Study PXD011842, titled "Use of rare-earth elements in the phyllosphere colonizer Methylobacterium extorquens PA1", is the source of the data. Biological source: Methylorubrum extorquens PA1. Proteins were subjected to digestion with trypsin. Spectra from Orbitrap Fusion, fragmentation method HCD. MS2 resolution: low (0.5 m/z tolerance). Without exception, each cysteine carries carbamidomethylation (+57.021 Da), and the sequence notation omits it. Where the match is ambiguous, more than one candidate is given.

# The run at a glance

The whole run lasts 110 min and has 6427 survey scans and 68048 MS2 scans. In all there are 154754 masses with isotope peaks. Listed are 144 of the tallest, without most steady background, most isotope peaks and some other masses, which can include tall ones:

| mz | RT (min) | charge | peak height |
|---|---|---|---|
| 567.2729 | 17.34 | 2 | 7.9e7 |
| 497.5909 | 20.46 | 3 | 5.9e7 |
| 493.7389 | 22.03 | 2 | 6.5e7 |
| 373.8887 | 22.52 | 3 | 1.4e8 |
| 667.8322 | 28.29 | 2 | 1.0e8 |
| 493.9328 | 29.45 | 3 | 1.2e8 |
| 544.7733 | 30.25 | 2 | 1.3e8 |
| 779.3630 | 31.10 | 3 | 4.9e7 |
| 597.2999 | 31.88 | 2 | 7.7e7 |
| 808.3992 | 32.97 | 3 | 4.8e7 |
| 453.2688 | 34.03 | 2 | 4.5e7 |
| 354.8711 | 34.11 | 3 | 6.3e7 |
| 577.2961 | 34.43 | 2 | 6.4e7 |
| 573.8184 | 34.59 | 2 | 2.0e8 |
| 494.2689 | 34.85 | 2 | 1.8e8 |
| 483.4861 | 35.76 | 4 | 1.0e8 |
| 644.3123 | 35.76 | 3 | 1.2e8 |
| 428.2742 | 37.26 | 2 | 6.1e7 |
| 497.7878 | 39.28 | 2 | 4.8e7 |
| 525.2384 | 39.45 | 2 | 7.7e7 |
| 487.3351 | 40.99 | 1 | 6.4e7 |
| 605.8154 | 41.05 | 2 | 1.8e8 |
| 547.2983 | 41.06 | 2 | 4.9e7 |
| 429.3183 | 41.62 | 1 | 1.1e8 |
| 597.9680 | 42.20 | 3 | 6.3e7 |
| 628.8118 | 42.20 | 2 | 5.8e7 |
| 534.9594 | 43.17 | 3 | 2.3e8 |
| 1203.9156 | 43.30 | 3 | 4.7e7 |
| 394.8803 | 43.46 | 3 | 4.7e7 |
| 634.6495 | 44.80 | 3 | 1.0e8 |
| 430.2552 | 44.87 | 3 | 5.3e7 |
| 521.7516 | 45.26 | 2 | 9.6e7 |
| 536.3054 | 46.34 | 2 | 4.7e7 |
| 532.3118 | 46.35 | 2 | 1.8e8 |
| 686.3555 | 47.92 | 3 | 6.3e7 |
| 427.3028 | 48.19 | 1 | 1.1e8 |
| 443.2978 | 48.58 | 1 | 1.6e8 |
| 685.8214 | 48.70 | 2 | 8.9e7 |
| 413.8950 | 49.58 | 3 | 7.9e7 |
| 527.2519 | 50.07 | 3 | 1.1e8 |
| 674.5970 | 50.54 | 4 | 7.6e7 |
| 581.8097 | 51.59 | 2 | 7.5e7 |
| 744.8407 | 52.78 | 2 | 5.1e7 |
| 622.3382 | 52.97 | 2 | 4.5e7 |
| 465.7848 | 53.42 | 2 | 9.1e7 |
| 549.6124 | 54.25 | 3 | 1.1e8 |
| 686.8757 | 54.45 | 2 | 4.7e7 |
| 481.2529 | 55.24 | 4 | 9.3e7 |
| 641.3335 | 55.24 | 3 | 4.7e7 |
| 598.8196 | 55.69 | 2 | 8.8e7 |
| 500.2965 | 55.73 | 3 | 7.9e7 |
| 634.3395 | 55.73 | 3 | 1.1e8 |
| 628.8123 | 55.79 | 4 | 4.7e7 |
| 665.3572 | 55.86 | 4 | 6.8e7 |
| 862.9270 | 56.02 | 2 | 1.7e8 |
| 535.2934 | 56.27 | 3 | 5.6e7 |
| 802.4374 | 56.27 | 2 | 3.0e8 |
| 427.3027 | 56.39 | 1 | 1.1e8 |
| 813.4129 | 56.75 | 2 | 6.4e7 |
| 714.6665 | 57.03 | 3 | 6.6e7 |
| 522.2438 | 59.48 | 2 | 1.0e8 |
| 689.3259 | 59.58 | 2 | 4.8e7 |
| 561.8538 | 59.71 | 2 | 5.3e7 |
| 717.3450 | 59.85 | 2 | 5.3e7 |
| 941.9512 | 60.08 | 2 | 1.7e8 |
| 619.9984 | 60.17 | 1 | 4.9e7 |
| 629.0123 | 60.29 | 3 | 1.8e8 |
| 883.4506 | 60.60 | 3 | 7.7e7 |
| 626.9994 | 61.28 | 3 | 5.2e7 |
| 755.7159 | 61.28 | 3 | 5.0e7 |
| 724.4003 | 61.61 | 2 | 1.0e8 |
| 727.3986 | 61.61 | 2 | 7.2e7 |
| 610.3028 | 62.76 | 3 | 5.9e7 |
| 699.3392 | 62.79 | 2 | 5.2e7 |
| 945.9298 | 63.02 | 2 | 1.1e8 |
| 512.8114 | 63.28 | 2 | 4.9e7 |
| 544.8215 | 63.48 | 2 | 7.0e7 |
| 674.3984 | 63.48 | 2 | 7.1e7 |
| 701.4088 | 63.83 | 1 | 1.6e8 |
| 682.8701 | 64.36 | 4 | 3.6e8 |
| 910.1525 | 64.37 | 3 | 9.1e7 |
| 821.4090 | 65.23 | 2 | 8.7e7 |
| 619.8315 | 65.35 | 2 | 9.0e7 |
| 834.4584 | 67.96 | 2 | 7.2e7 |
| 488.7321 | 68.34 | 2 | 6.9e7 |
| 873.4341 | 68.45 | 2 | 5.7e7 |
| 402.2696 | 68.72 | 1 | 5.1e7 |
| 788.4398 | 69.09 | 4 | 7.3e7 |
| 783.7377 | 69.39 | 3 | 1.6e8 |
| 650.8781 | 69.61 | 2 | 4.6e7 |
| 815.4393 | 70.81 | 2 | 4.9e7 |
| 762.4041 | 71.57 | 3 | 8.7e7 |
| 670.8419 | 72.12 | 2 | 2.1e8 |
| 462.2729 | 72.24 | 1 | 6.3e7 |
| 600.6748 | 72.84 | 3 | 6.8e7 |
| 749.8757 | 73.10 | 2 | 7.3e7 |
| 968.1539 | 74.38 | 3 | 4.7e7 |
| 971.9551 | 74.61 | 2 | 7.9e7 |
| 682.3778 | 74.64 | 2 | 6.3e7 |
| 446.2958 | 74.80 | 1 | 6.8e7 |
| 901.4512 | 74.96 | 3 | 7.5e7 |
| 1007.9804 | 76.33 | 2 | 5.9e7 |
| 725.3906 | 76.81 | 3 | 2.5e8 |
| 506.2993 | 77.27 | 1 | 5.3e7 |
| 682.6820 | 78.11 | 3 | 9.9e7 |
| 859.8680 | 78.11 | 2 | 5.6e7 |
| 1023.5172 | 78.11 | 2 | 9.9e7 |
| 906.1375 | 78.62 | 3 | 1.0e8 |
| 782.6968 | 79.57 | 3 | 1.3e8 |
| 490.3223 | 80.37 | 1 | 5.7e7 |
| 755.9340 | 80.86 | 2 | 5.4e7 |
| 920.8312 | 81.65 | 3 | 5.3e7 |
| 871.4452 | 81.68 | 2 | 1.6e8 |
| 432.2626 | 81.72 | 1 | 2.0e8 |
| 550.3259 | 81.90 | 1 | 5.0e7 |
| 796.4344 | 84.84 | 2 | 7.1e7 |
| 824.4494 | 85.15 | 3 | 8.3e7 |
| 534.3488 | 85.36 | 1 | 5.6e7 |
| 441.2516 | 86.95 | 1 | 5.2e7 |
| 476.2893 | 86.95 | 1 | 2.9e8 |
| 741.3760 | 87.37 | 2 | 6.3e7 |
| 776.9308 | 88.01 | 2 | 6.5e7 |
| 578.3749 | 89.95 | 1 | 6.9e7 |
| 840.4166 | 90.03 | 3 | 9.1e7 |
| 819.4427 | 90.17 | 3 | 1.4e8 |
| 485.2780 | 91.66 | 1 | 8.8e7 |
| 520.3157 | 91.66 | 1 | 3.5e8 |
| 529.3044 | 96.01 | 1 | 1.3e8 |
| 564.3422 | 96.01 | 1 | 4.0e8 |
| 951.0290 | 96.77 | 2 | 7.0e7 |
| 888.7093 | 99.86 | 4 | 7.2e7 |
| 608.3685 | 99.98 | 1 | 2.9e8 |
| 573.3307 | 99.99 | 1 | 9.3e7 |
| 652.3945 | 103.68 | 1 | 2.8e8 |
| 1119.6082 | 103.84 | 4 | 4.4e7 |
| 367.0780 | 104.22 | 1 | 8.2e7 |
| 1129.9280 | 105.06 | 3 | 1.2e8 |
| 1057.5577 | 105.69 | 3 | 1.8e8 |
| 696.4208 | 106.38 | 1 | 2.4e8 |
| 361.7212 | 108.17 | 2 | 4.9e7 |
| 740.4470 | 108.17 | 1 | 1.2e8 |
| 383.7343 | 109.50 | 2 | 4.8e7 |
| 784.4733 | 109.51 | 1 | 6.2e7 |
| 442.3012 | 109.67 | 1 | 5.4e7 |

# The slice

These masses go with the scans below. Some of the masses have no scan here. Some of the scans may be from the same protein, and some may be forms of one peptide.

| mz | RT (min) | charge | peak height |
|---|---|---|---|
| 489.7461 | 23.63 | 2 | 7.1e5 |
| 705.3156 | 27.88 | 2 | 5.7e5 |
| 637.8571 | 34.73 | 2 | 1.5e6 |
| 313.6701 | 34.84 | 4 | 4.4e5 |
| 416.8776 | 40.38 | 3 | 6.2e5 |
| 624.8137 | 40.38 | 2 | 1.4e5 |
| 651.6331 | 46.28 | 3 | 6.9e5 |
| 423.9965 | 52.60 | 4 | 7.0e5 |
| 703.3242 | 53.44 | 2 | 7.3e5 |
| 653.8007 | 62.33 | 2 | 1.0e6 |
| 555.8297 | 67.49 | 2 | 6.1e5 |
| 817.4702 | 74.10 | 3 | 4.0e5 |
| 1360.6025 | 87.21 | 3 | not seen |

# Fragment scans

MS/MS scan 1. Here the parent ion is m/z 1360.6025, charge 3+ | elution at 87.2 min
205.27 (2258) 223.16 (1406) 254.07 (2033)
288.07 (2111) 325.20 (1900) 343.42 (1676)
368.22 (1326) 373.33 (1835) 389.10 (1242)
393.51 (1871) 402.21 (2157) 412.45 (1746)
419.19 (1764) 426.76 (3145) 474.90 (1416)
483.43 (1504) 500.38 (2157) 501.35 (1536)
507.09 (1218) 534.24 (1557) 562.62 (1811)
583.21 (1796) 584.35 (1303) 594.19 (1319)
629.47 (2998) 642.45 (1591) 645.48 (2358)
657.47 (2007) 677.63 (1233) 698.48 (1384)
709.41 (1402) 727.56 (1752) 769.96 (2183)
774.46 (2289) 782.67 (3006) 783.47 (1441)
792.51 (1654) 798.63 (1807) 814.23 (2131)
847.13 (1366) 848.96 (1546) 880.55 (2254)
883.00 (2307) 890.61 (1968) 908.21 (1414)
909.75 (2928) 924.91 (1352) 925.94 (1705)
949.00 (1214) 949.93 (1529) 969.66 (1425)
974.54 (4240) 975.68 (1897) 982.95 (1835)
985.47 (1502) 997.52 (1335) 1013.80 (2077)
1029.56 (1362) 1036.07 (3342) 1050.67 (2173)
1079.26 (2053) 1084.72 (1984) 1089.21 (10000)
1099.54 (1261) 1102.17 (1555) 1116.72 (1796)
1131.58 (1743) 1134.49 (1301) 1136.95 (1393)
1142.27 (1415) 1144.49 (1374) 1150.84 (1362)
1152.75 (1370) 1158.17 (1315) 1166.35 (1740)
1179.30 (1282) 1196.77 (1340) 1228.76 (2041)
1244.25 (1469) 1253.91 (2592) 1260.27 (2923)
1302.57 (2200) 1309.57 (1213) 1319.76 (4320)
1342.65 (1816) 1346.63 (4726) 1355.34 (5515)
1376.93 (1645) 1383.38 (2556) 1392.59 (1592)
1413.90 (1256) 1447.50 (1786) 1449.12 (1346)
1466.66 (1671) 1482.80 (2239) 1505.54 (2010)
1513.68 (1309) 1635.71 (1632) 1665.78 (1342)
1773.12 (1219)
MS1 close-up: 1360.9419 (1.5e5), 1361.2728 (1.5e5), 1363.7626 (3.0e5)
Annotation: none made
Peptide call: no peptide assigned

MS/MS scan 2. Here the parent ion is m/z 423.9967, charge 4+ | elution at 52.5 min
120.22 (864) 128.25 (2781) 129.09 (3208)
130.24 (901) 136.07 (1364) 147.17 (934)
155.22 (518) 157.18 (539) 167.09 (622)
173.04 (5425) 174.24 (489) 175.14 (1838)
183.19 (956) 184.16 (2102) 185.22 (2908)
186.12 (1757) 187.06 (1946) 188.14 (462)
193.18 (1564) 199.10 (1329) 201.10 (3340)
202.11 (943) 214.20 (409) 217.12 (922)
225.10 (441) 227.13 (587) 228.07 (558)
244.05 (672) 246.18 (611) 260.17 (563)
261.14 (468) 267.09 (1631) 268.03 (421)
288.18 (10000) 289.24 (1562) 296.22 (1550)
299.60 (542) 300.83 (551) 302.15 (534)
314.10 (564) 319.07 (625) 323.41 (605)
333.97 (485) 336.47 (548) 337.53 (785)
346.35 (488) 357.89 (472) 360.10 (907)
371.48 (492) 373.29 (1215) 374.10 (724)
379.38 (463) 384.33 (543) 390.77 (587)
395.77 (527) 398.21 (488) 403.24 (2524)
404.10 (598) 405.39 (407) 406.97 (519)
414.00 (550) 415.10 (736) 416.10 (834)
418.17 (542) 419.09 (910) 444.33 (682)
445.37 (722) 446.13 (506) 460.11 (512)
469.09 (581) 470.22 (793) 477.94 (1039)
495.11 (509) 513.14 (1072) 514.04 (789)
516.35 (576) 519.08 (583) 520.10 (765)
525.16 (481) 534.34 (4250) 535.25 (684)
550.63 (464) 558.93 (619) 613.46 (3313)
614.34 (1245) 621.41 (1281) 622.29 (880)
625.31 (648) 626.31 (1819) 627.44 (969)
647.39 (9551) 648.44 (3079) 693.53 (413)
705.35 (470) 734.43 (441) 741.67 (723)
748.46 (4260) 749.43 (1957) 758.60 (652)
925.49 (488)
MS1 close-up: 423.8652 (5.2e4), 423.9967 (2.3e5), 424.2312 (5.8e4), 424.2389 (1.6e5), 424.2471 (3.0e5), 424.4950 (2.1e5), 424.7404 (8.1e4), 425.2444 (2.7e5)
Annotation:
- y1 +R, 175.14
- y2 +L, 288.18
- y3++ +G, 173.04
- y5 +AP, 513.14
- b3 +NAK, 314.10
- b10++, 534.34
- b3-H2O, 296.22
- b8-H2O++, 403.24
- y6 or b12++, 626.31
Peptide call: NAKPLVSIDELAPGLR
Estimated confidence: 0.25
Source protein: PRC-barrel (TK0001_5832, A0A2N9AYJ0, Methylorubrum extorquens), if the peptide is right

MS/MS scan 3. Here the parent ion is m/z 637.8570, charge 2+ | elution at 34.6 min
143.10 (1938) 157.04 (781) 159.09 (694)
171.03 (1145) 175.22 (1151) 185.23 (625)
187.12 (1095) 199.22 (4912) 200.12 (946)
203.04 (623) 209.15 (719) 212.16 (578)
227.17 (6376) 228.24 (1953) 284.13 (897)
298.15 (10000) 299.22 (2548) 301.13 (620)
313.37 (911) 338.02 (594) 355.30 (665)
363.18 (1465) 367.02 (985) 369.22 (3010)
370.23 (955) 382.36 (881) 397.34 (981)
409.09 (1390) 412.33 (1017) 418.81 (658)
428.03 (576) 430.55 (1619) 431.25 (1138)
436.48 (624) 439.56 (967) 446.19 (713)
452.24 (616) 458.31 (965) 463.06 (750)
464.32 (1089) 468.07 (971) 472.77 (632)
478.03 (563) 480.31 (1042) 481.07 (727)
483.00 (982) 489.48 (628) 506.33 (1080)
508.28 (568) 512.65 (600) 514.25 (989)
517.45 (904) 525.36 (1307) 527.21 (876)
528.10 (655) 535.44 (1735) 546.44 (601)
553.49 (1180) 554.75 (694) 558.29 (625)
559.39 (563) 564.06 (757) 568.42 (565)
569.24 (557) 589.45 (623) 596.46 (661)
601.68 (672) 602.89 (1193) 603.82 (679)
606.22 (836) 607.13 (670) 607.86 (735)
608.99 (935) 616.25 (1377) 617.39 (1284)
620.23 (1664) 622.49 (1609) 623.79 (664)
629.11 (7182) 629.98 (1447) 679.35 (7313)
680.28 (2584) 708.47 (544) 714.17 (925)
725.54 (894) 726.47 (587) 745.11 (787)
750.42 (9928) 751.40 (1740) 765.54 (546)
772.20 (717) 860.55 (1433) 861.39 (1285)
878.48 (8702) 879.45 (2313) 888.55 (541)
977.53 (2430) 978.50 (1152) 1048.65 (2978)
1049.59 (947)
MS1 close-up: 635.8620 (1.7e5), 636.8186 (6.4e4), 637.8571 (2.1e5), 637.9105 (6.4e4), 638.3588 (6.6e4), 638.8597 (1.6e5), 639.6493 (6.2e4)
Annotation:
- y1 +R, 175.22
- y3 +ST, 363.18
- y4 +T, 464.32
- y5 +A, 535.44
- y6 +S, 622.49
- y7 +G, 679.35
- y8 +A, 750.42
- y9 +Q, 878.48
- y10 +V, 977.53
- y10++, 489.48
- y11 +A, 1048.65
- b2 +LL, 227.17
- b3 +A, 298.15
- b4 +V, 397.34
- b5 +Q, 525.36
- b6 +A, 596.46
- y4-H2O, 446.19
- b2-H2O, 209.15
- b5-NH3, 508.28
- a2, 199.22
- a4, 369.22
- a6, 568.42
- prec-H2O++, 629.11
- y7 iso1, 680.28
- y8 iso1, 751.40
- y9 iso1, 879.45
- y10 iso1, 978.50
- y11 iso1, 1049.59
Peptide call: LLAVQAGSATSTR
Estimated confidence: 0.99
Source protein: Metallophosphoesterase (KEC54_25465, A0AAX3WGL6, Methylorubrum extorquens)

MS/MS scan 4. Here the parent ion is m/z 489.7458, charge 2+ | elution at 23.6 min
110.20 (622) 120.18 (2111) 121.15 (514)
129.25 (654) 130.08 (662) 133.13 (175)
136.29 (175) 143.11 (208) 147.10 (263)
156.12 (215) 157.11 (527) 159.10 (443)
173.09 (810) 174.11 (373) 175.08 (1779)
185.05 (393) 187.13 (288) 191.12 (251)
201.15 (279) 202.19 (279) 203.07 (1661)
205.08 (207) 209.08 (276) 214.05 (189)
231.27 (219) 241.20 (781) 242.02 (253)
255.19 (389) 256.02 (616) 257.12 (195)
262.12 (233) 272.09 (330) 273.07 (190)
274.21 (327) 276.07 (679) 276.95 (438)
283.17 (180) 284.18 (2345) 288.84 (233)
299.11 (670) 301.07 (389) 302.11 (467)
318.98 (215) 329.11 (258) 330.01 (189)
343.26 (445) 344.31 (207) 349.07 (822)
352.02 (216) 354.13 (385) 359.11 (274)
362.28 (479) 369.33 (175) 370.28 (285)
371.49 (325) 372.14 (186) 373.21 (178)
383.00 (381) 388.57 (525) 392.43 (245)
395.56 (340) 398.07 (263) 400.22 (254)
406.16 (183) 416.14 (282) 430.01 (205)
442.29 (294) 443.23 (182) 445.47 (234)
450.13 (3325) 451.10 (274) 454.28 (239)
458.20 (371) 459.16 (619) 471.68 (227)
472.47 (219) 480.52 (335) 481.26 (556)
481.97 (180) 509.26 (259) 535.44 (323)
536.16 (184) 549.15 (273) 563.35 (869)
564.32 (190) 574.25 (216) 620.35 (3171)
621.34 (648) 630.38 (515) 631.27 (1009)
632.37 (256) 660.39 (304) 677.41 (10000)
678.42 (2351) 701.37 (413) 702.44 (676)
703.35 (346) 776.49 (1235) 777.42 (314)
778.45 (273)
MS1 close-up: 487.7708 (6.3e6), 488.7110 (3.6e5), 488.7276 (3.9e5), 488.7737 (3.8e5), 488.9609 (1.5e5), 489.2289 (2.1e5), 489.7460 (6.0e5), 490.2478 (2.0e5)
Annotation:
- y2 +SR, 262.12
- y3 +S, 349.07
- y4 +T, 450.13
- y5 +I, 563.35
- y6 +G, 620.35
- y7 +G, 677.41
- y8 +V, 776.49
- b2 +DS, 203.07
- b3 +V, 302.11
- b4 +G, 359.11
- b5 +G, 416.14
- b7 +IT, 630.38
- y1-H2O, 157.11
- b2-H2O, 185.05
- b3-H2O, 284.18
- a3, 274.21
- y1 or a2, 175.08
- y4 iso1, 451.10
- y5 iso1, 564.32
- y6 iso1, 621.34
- y7 iso1, 678.42
- y8 iso1, 777.42
Peptide call: DSVGGITSSR
Estimated confidence: 0.99
Source protein: Formate dehydrogenase subunit alpha (BK022_05315, A0A1S1P3A3, Methylorubrum extorquens)

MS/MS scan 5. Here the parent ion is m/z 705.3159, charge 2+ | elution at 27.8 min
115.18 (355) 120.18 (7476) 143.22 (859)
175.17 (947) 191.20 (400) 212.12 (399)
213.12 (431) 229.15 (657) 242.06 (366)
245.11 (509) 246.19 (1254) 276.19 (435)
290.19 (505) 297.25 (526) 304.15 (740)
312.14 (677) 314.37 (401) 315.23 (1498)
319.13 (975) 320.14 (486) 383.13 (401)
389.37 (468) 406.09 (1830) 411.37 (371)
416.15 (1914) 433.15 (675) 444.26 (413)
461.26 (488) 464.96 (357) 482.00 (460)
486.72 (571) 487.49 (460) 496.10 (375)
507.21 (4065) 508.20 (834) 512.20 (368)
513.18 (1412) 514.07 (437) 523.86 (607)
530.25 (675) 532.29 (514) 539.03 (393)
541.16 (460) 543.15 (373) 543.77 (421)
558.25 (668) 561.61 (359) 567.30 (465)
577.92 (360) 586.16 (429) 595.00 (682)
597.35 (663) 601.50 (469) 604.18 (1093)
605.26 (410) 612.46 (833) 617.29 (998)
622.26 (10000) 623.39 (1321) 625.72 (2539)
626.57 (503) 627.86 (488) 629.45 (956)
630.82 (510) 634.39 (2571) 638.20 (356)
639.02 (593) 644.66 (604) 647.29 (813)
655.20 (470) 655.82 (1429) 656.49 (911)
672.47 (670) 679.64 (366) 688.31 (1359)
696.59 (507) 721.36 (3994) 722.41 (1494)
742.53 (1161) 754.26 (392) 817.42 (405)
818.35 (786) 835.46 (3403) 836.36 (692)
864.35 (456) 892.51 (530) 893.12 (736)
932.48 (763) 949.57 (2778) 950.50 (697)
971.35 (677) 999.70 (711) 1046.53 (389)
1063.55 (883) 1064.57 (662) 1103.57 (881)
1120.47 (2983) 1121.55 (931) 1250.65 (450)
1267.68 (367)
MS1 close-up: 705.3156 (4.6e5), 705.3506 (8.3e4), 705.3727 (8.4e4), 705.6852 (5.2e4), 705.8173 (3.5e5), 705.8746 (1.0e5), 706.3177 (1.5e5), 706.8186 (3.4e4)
Annotation:
- y1 +R, 175.17
- y2 +A, 246.19
- y3 +C, 406.09
- y4 +T, 507.21
- y5 +D, 622.26
- y6 +V, 721.36
- y7 +N, 835.46
- y8 +N, 949.57
- y9 +N, 1063.55
- y9++, 532.29
- y10 +G, 1120.47
- y11++ +F, 634.39
- b2 +AA, 143.22
- b3 +F, 290.19
- b5 +GN, 461.26
- y2-NH3, 229.15
- y7-H2O, 817.42
- y7-NH3, 818.35
- y8-NH3, 932.48
- y9-NH3, 1046.53
- y10-NH3, 1103.57
- y11-NH3, 1250.65
- b5-NH3, 444.26
- b6-NH3, 558.25
- a2, 115.18
- a4, 319.13
- immonium F, 120.18
- y4 iso1, 508.20
- y5 iso1, 623.39
- y6 iso1, 722.41
- y7 iso1, 836.36
- y8 iso1, 950.50
- y9 iso1, 1064.57
- y10 iso1, 1121.55
Peptide call: AAFGNNNVDTCAR
Estimated confidence: 0.99
Source protein: Formate dehydrogenase subunit alpha (BK022_05315, A0A1S1P3A3, Methylorubrum extorquens)

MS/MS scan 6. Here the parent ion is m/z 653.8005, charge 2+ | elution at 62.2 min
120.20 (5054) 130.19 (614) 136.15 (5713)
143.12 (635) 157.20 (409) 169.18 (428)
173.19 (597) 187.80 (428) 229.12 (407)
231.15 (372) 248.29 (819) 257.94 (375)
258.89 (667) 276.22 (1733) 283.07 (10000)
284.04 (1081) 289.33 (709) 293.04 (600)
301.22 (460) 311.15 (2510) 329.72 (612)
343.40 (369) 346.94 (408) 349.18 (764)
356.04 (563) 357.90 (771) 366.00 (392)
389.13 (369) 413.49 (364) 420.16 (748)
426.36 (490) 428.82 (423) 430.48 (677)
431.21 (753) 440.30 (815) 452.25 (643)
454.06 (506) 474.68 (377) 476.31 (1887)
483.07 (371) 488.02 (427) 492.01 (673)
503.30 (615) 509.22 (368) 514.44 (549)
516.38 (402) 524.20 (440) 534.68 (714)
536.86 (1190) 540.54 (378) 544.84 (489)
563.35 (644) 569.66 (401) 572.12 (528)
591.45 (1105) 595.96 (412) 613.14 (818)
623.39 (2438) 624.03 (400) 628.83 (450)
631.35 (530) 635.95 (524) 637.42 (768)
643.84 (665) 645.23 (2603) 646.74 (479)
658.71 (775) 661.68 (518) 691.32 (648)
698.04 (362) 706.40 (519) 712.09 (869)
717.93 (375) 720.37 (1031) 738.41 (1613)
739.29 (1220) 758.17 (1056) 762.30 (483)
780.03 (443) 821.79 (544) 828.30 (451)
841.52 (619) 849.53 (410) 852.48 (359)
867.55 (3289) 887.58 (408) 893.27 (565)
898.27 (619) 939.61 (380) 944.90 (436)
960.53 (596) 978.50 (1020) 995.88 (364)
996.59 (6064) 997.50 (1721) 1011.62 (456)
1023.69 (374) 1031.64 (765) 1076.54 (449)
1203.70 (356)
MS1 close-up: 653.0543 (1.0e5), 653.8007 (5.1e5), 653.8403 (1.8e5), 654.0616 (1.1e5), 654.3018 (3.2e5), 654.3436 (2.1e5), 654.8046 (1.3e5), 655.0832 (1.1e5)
Annotation:
- y2 +TR, 276.22
- y4 +SL, 476.31
- y5 +F, 623.39
- y6 +D, 738.41
- y7 +E, 867.55
- y8 +E, 996.59
- b2 +FY, 311.15
- b3 +E, 440.30
- y6-H2O, 720.37
- y7-H2O, 849.53
- y8-H2O, 978.50
- a2, 283.07
- immonium Y, 136.15
- y8 iso1, 997.50
Peptide call: FYEEDFSLTR
Estimated confidence: 0.99
Source protein: Formate dehydrogenase subunit alpha (BK022_05315, A0A1S1P3A3, Methylorubrum extorquens)

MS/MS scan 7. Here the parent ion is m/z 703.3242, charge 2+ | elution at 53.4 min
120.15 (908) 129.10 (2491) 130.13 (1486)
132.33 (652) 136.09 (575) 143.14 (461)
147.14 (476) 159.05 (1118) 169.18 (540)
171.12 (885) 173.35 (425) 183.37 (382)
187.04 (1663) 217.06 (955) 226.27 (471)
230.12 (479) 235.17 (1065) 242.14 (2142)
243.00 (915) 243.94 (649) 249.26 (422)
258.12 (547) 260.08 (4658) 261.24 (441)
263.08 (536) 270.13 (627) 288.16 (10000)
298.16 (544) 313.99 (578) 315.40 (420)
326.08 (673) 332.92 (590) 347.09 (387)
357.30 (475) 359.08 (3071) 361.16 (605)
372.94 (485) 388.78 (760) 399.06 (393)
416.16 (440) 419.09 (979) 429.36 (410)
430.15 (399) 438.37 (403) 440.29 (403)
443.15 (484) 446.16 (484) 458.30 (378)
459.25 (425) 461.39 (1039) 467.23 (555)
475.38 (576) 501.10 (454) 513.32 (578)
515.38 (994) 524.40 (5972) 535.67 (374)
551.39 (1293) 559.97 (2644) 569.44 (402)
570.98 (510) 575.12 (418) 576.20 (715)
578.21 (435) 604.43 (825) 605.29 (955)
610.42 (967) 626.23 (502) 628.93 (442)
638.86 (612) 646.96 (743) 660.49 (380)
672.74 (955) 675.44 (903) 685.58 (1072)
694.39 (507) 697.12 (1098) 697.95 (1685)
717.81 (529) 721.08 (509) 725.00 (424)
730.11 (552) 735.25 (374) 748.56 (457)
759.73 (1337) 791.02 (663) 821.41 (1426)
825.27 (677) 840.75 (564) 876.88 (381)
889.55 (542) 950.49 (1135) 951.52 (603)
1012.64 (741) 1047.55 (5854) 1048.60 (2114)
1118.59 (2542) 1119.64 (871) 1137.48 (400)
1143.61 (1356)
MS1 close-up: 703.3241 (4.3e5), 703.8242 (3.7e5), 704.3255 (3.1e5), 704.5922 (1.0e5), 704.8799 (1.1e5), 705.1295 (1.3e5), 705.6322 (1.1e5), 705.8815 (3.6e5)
Annotation:
- y1 +K, 147.14
- y5, 605.29
- y7 +TD, 821.41
- y8 +E, 950.49
- y9 +P, 1047.55
- y9++, 524.40
- y10 +A, 1118.59
- y10++, 559.97
- b2 +TW, 288.16
- b3 +A, 359.08
- y1-H2O, 129.10
- y2-NH3, 187.04
- y9-H2O++, 515.38
- b2-H2O, 270.13
- a2, 260.08
- prec-H2O++, 694.39
- immonium W, 159.05
- y8 iso1, 951.52
- y9 iso1, 1048.60
- y10 iso1, 1119.64
Peptide call: TWAPETDWSQGK
Estimated confidence: 0.99
Source protein: Metallophosphoesterase (KEC54_25465, A0AAX3WGL6, Methylorubrum extorquens)

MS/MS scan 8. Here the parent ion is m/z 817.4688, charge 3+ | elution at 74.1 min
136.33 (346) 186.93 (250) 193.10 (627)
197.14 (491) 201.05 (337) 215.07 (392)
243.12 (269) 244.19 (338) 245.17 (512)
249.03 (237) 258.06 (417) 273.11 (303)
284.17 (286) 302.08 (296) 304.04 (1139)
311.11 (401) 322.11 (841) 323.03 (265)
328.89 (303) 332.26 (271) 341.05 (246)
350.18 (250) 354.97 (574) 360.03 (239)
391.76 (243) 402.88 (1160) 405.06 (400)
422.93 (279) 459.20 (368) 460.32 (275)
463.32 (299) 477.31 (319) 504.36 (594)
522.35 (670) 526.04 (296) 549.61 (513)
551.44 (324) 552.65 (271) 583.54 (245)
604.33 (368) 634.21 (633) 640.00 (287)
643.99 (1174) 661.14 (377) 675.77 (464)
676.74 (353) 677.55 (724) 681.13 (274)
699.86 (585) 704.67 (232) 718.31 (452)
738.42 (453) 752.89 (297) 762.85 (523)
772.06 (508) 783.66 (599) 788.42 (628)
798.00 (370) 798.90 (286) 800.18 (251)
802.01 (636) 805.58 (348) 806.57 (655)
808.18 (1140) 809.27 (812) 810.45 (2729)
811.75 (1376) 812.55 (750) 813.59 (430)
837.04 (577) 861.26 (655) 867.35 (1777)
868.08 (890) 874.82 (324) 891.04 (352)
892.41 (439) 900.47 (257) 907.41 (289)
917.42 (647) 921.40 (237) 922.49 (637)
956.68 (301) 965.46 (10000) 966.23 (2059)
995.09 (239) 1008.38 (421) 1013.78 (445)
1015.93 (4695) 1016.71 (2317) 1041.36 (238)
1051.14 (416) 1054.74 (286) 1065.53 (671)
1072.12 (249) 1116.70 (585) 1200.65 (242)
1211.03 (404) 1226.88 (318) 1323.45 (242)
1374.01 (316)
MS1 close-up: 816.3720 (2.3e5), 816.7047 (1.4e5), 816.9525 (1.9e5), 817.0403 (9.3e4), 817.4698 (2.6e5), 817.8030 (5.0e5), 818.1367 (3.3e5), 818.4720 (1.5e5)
Annotation:
- y16++, 810.45
- y17++ +N, 867.35
- y19++ +PV, 965.46
- y19+++, 643.99
- y20++ +T, 1015.93
- b3 +GYT, 322.11
- b5 +VT, 522.35
- b7 +PV, 718.31
- b3-H2O, 304.04
- a2, 193.10
- prec-H2O+++, 811.75
Peptide call: GYTVTPVNPGLAGQTLLGRPVIAR
Estimated confidence: 0.90
Source protein: CoA Binding Domain protein (BK022_13445, A0A1S1P6M1, Methylorubrum extorquens)

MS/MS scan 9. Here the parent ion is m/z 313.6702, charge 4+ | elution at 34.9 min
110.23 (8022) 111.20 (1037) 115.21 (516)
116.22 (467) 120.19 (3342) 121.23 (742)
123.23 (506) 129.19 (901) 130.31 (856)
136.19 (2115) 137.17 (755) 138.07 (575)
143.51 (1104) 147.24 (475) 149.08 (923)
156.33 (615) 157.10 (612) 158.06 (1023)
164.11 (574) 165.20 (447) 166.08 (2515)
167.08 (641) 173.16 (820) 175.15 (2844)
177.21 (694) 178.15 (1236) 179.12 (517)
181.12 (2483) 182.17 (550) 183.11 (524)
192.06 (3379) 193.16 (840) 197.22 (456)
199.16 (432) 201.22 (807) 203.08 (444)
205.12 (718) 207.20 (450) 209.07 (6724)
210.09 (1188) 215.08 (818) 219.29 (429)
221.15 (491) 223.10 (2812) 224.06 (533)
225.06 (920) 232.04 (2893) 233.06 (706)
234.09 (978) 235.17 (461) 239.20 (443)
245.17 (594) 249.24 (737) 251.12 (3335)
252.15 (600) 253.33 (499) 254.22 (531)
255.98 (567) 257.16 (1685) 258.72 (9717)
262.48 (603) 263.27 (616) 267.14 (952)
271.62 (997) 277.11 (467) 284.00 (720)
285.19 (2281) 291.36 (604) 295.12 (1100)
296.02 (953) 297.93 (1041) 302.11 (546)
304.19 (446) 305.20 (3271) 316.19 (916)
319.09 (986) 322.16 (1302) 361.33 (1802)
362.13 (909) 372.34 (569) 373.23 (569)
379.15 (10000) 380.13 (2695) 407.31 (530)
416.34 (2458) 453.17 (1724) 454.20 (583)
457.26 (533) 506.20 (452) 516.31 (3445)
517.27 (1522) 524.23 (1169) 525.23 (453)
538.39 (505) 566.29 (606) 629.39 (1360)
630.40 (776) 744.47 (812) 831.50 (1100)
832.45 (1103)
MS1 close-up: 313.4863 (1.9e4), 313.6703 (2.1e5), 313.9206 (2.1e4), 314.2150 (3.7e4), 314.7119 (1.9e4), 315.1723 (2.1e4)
Annotation:
- y1 +R, 175.15
- y2 +G, 232.04
- y3 +F, 379.15
- y4 +H, 516.31
- y4++, 258.72
- y5 +L, 629.39
- y6 +D, 744.47
- y7 +S, 831.50
- y7++, 416.34
- immonium H, 110.23
- immonium F, 120.19
- y3 iso1, 380.13
- y4 iso1, 517.27
Peptide call: VAHISDLHFGR
Estimated confidence: 0.99
Source protein: Metallophosphoesterase (KEC54_25465, A0AAX3WGL6, Methylorubrum extorquens)

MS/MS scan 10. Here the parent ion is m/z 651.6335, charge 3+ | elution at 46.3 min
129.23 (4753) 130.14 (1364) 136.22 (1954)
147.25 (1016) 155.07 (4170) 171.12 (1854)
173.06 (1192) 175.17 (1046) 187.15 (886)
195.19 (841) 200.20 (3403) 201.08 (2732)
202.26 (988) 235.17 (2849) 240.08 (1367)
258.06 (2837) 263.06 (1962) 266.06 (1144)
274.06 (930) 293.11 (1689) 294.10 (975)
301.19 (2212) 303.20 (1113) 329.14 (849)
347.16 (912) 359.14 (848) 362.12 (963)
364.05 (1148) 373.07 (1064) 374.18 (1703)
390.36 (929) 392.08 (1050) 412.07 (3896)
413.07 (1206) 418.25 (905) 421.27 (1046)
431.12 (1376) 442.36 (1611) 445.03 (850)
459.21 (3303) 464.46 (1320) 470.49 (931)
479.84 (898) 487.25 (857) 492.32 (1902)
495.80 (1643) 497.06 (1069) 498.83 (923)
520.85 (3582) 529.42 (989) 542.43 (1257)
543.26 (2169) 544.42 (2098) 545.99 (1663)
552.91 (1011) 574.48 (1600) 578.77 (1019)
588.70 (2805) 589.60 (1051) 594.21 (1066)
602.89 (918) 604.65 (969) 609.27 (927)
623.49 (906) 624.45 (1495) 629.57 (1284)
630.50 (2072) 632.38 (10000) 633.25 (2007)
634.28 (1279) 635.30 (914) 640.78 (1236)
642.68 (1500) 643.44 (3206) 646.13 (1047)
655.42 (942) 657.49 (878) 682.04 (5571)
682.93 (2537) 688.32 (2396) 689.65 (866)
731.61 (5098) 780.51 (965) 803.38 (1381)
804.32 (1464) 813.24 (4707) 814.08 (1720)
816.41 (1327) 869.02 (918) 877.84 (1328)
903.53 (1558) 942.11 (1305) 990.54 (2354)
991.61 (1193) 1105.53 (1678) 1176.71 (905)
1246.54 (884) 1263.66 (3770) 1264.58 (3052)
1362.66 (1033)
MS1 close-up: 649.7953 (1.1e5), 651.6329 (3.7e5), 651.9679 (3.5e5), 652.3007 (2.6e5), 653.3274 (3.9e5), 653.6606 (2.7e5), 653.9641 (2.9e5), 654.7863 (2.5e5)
Annotation:
- y1 +K, 147.25
- y3 +HQ, 412.07
- y4 +M, 543.26
- y6 +CL, 816.41
- y7 +S, 903.53
- y8 +S, 990.54
- y9 +D, 1105.53
- y10 +A, 1176.71
- y11 +S, 1263.66
- y11++, 632.38
- y12 +V, 1362.66
- y12++, 682.04
- y13++ +V, 731.61
- y14++ +Y, 813.24
- y15++ +E, 877.84
- b3 +AGA, 200.20
- b4 +E, 329.14
- b5 +Y, 492.32
- b2 or y1-H2O, 129.23
- immonium Y, 136.22
- y3 iso1, 413.07
- y8 iso1, 991.61
- y11 iso1, 1264.58
Peptide call: AGAEYVVSADSSCLMHQK
Estimated confidence: 0.99
Source protein: Fe-S oxidoreductase (BK022_27145, A0A1S1NNU6, Methylorubrum extorquens)

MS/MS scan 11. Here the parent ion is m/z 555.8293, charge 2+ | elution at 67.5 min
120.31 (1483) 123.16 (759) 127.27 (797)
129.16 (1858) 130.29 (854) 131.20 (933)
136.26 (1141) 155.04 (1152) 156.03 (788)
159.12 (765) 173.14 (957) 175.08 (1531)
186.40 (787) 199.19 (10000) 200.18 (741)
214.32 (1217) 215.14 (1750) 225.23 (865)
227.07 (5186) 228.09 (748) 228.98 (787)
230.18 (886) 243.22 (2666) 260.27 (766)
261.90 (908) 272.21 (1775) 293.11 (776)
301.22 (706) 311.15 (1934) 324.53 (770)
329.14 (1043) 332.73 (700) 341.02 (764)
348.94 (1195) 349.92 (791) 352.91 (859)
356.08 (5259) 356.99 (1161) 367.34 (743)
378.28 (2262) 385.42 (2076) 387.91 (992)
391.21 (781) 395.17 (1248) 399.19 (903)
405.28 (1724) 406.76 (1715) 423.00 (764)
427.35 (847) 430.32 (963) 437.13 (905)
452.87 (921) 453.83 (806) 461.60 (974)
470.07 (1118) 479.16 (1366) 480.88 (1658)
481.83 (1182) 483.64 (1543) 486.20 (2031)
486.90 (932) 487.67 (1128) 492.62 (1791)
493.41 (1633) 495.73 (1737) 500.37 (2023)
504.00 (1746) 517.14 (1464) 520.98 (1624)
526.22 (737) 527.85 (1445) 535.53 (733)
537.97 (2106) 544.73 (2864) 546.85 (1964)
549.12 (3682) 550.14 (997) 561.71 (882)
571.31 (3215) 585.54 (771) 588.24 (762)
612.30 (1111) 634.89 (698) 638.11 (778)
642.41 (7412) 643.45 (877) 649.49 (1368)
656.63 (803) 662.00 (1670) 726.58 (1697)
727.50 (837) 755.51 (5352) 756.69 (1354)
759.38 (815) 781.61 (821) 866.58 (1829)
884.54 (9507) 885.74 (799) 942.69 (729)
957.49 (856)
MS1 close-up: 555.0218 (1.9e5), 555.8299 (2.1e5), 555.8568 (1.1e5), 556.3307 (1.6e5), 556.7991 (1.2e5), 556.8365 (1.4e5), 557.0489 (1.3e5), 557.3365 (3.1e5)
Annotation:
- y1 +R, 175.08
- y2 +P, 272.21
- y3 +I, 385.42
- y4 +D, 500.37
- y5 +A, 571.31
- y6 +A, 642.41
- y7 +L, 755.51
- y7++, 378.28
- y8 +E, 884.54
- b2 +IL, 227.07
- b3 +E, 356.08
- y3-H2O, 367.34
- a2, 199.19
- prec-H2O++, 546.85
- b3 iso1, 356.99
- y6 iso1, 643.45
- y7 iso1, 756.69
- y8 iso1, 885.74
Peptide call: ILELAADIPR
Estimated confidence: 0.99
Source protein: Iron-sulfur cluster assembly scaffold protein (KEC54_12790, A0AAX3WLG1, Methylorubrum extorquens)

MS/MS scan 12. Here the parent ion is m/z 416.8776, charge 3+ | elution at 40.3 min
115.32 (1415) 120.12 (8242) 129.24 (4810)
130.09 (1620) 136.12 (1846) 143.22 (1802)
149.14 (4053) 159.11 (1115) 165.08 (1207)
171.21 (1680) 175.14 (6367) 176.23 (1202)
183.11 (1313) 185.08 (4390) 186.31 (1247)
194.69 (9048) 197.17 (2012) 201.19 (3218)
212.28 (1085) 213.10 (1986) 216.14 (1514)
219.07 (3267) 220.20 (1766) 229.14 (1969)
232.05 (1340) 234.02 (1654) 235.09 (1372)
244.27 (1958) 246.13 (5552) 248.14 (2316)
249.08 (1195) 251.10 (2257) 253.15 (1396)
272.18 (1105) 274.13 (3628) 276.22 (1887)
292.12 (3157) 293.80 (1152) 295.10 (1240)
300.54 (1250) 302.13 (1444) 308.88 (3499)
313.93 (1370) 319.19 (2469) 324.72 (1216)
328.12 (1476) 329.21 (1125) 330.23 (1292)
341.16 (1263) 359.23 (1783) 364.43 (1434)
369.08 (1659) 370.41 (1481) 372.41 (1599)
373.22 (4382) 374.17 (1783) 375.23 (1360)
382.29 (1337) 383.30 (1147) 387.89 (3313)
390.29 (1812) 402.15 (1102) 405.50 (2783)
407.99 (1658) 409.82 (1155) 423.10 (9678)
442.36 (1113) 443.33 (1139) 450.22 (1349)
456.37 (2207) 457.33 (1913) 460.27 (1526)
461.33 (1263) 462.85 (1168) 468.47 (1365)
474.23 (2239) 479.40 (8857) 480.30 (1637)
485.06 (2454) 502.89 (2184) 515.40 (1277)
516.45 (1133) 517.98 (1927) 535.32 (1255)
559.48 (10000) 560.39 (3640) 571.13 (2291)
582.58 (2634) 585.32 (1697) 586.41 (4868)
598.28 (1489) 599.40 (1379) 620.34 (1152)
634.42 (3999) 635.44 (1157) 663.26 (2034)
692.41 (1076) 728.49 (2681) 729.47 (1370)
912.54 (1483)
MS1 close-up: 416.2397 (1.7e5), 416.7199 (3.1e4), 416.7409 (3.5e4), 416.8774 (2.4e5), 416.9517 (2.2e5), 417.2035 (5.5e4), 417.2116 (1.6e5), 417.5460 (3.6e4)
Annotation:
- y1 +R, 175.14
- y3++ +GR, 194.69
- y5++ +ID, 308.88
- y7++ +VE, 423.10
- y8++ +L, 479.40
- y9++ +C, 559.48
- b2 +MC, 292.12
- b2-H2O, 274.13
Peptide call: MCLVEIDGRR
Estimated confidence: 0.99
Source protein: Formate dehydrogenase subunit alpha (BK022_05315, A0A1S1P3A3, Methylorubrum extorquens)

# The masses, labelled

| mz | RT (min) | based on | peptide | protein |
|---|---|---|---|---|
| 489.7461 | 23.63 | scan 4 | DSVGGITSSR | Formate dehydrogenase subunit alpha (A0A1S1P3A3) |
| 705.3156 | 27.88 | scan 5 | AAFGNNNVDTCAR | Formate dehydrogenase subunit alpha (A0A1S1P3A3) |
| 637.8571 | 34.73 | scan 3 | LLAVQAGSATSTR | Metallophosphoesterase (A0AAX3WGL6) |
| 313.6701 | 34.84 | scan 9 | VAHISDLHFGR | Metallophosphoesterase (A0AAX3WGL6) |
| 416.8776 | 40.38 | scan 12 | MCLVEIDGRR | Formate dehydrogenase subunit alpha (A0A1S1P3A3) |
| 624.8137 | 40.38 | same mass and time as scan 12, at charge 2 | MCLVEIDGRR | Formate dehydrogenase subunit alpha (A0A1S1P3A3) |
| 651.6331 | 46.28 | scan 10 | AGAEYVVSADSSCLMHQK | Fe-S oxidoreductase (A0A1S1NNU6) |
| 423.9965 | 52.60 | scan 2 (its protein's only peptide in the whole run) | NAKPLVSIDELAPGLR (only a guess) | PRC-barrel (A0A2N9AYJ0), if the peptide is right (rests on one peptide) |
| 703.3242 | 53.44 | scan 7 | TWAPETDWSQGK | Metallophosphoesterase (A0AAX3WGL6) |
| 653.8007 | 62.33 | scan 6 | FYEEDFSLTR | Formate dehydrogenase subunit alpha (A0A1S1P3A3) |
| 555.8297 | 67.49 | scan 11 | ILELAADIPR | Iron-sulfur cluster assembly scaffold protein (A0AAX3WLG1) |
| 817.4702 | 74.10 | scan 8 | GYTVTPVNPGLAGQTLLGRPVIAR | CoA Binding Domain protein (A0A1S1P6M1) |
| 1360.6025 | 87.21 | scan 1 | unknown | - |

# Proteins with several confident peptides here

- Scans 3, 7 and 9: 3 peptides of Metallophosphoesterase (KEC54_25465, A0AAX3WGL6, Methylorubrum extorquens). These scans cover residues 4-14, 116-127 and 226-238 of its 294 residues.
- Scans 4, 5, 6 and 12: 4 peptides of Formate dehydrogenase subunit alpha (BK022_05315, A0A1S1P3A3, Methylorubrum extorquens). These scans cover residues 65-74, 339-348, 363-375 and 935-944 of its 950 residues.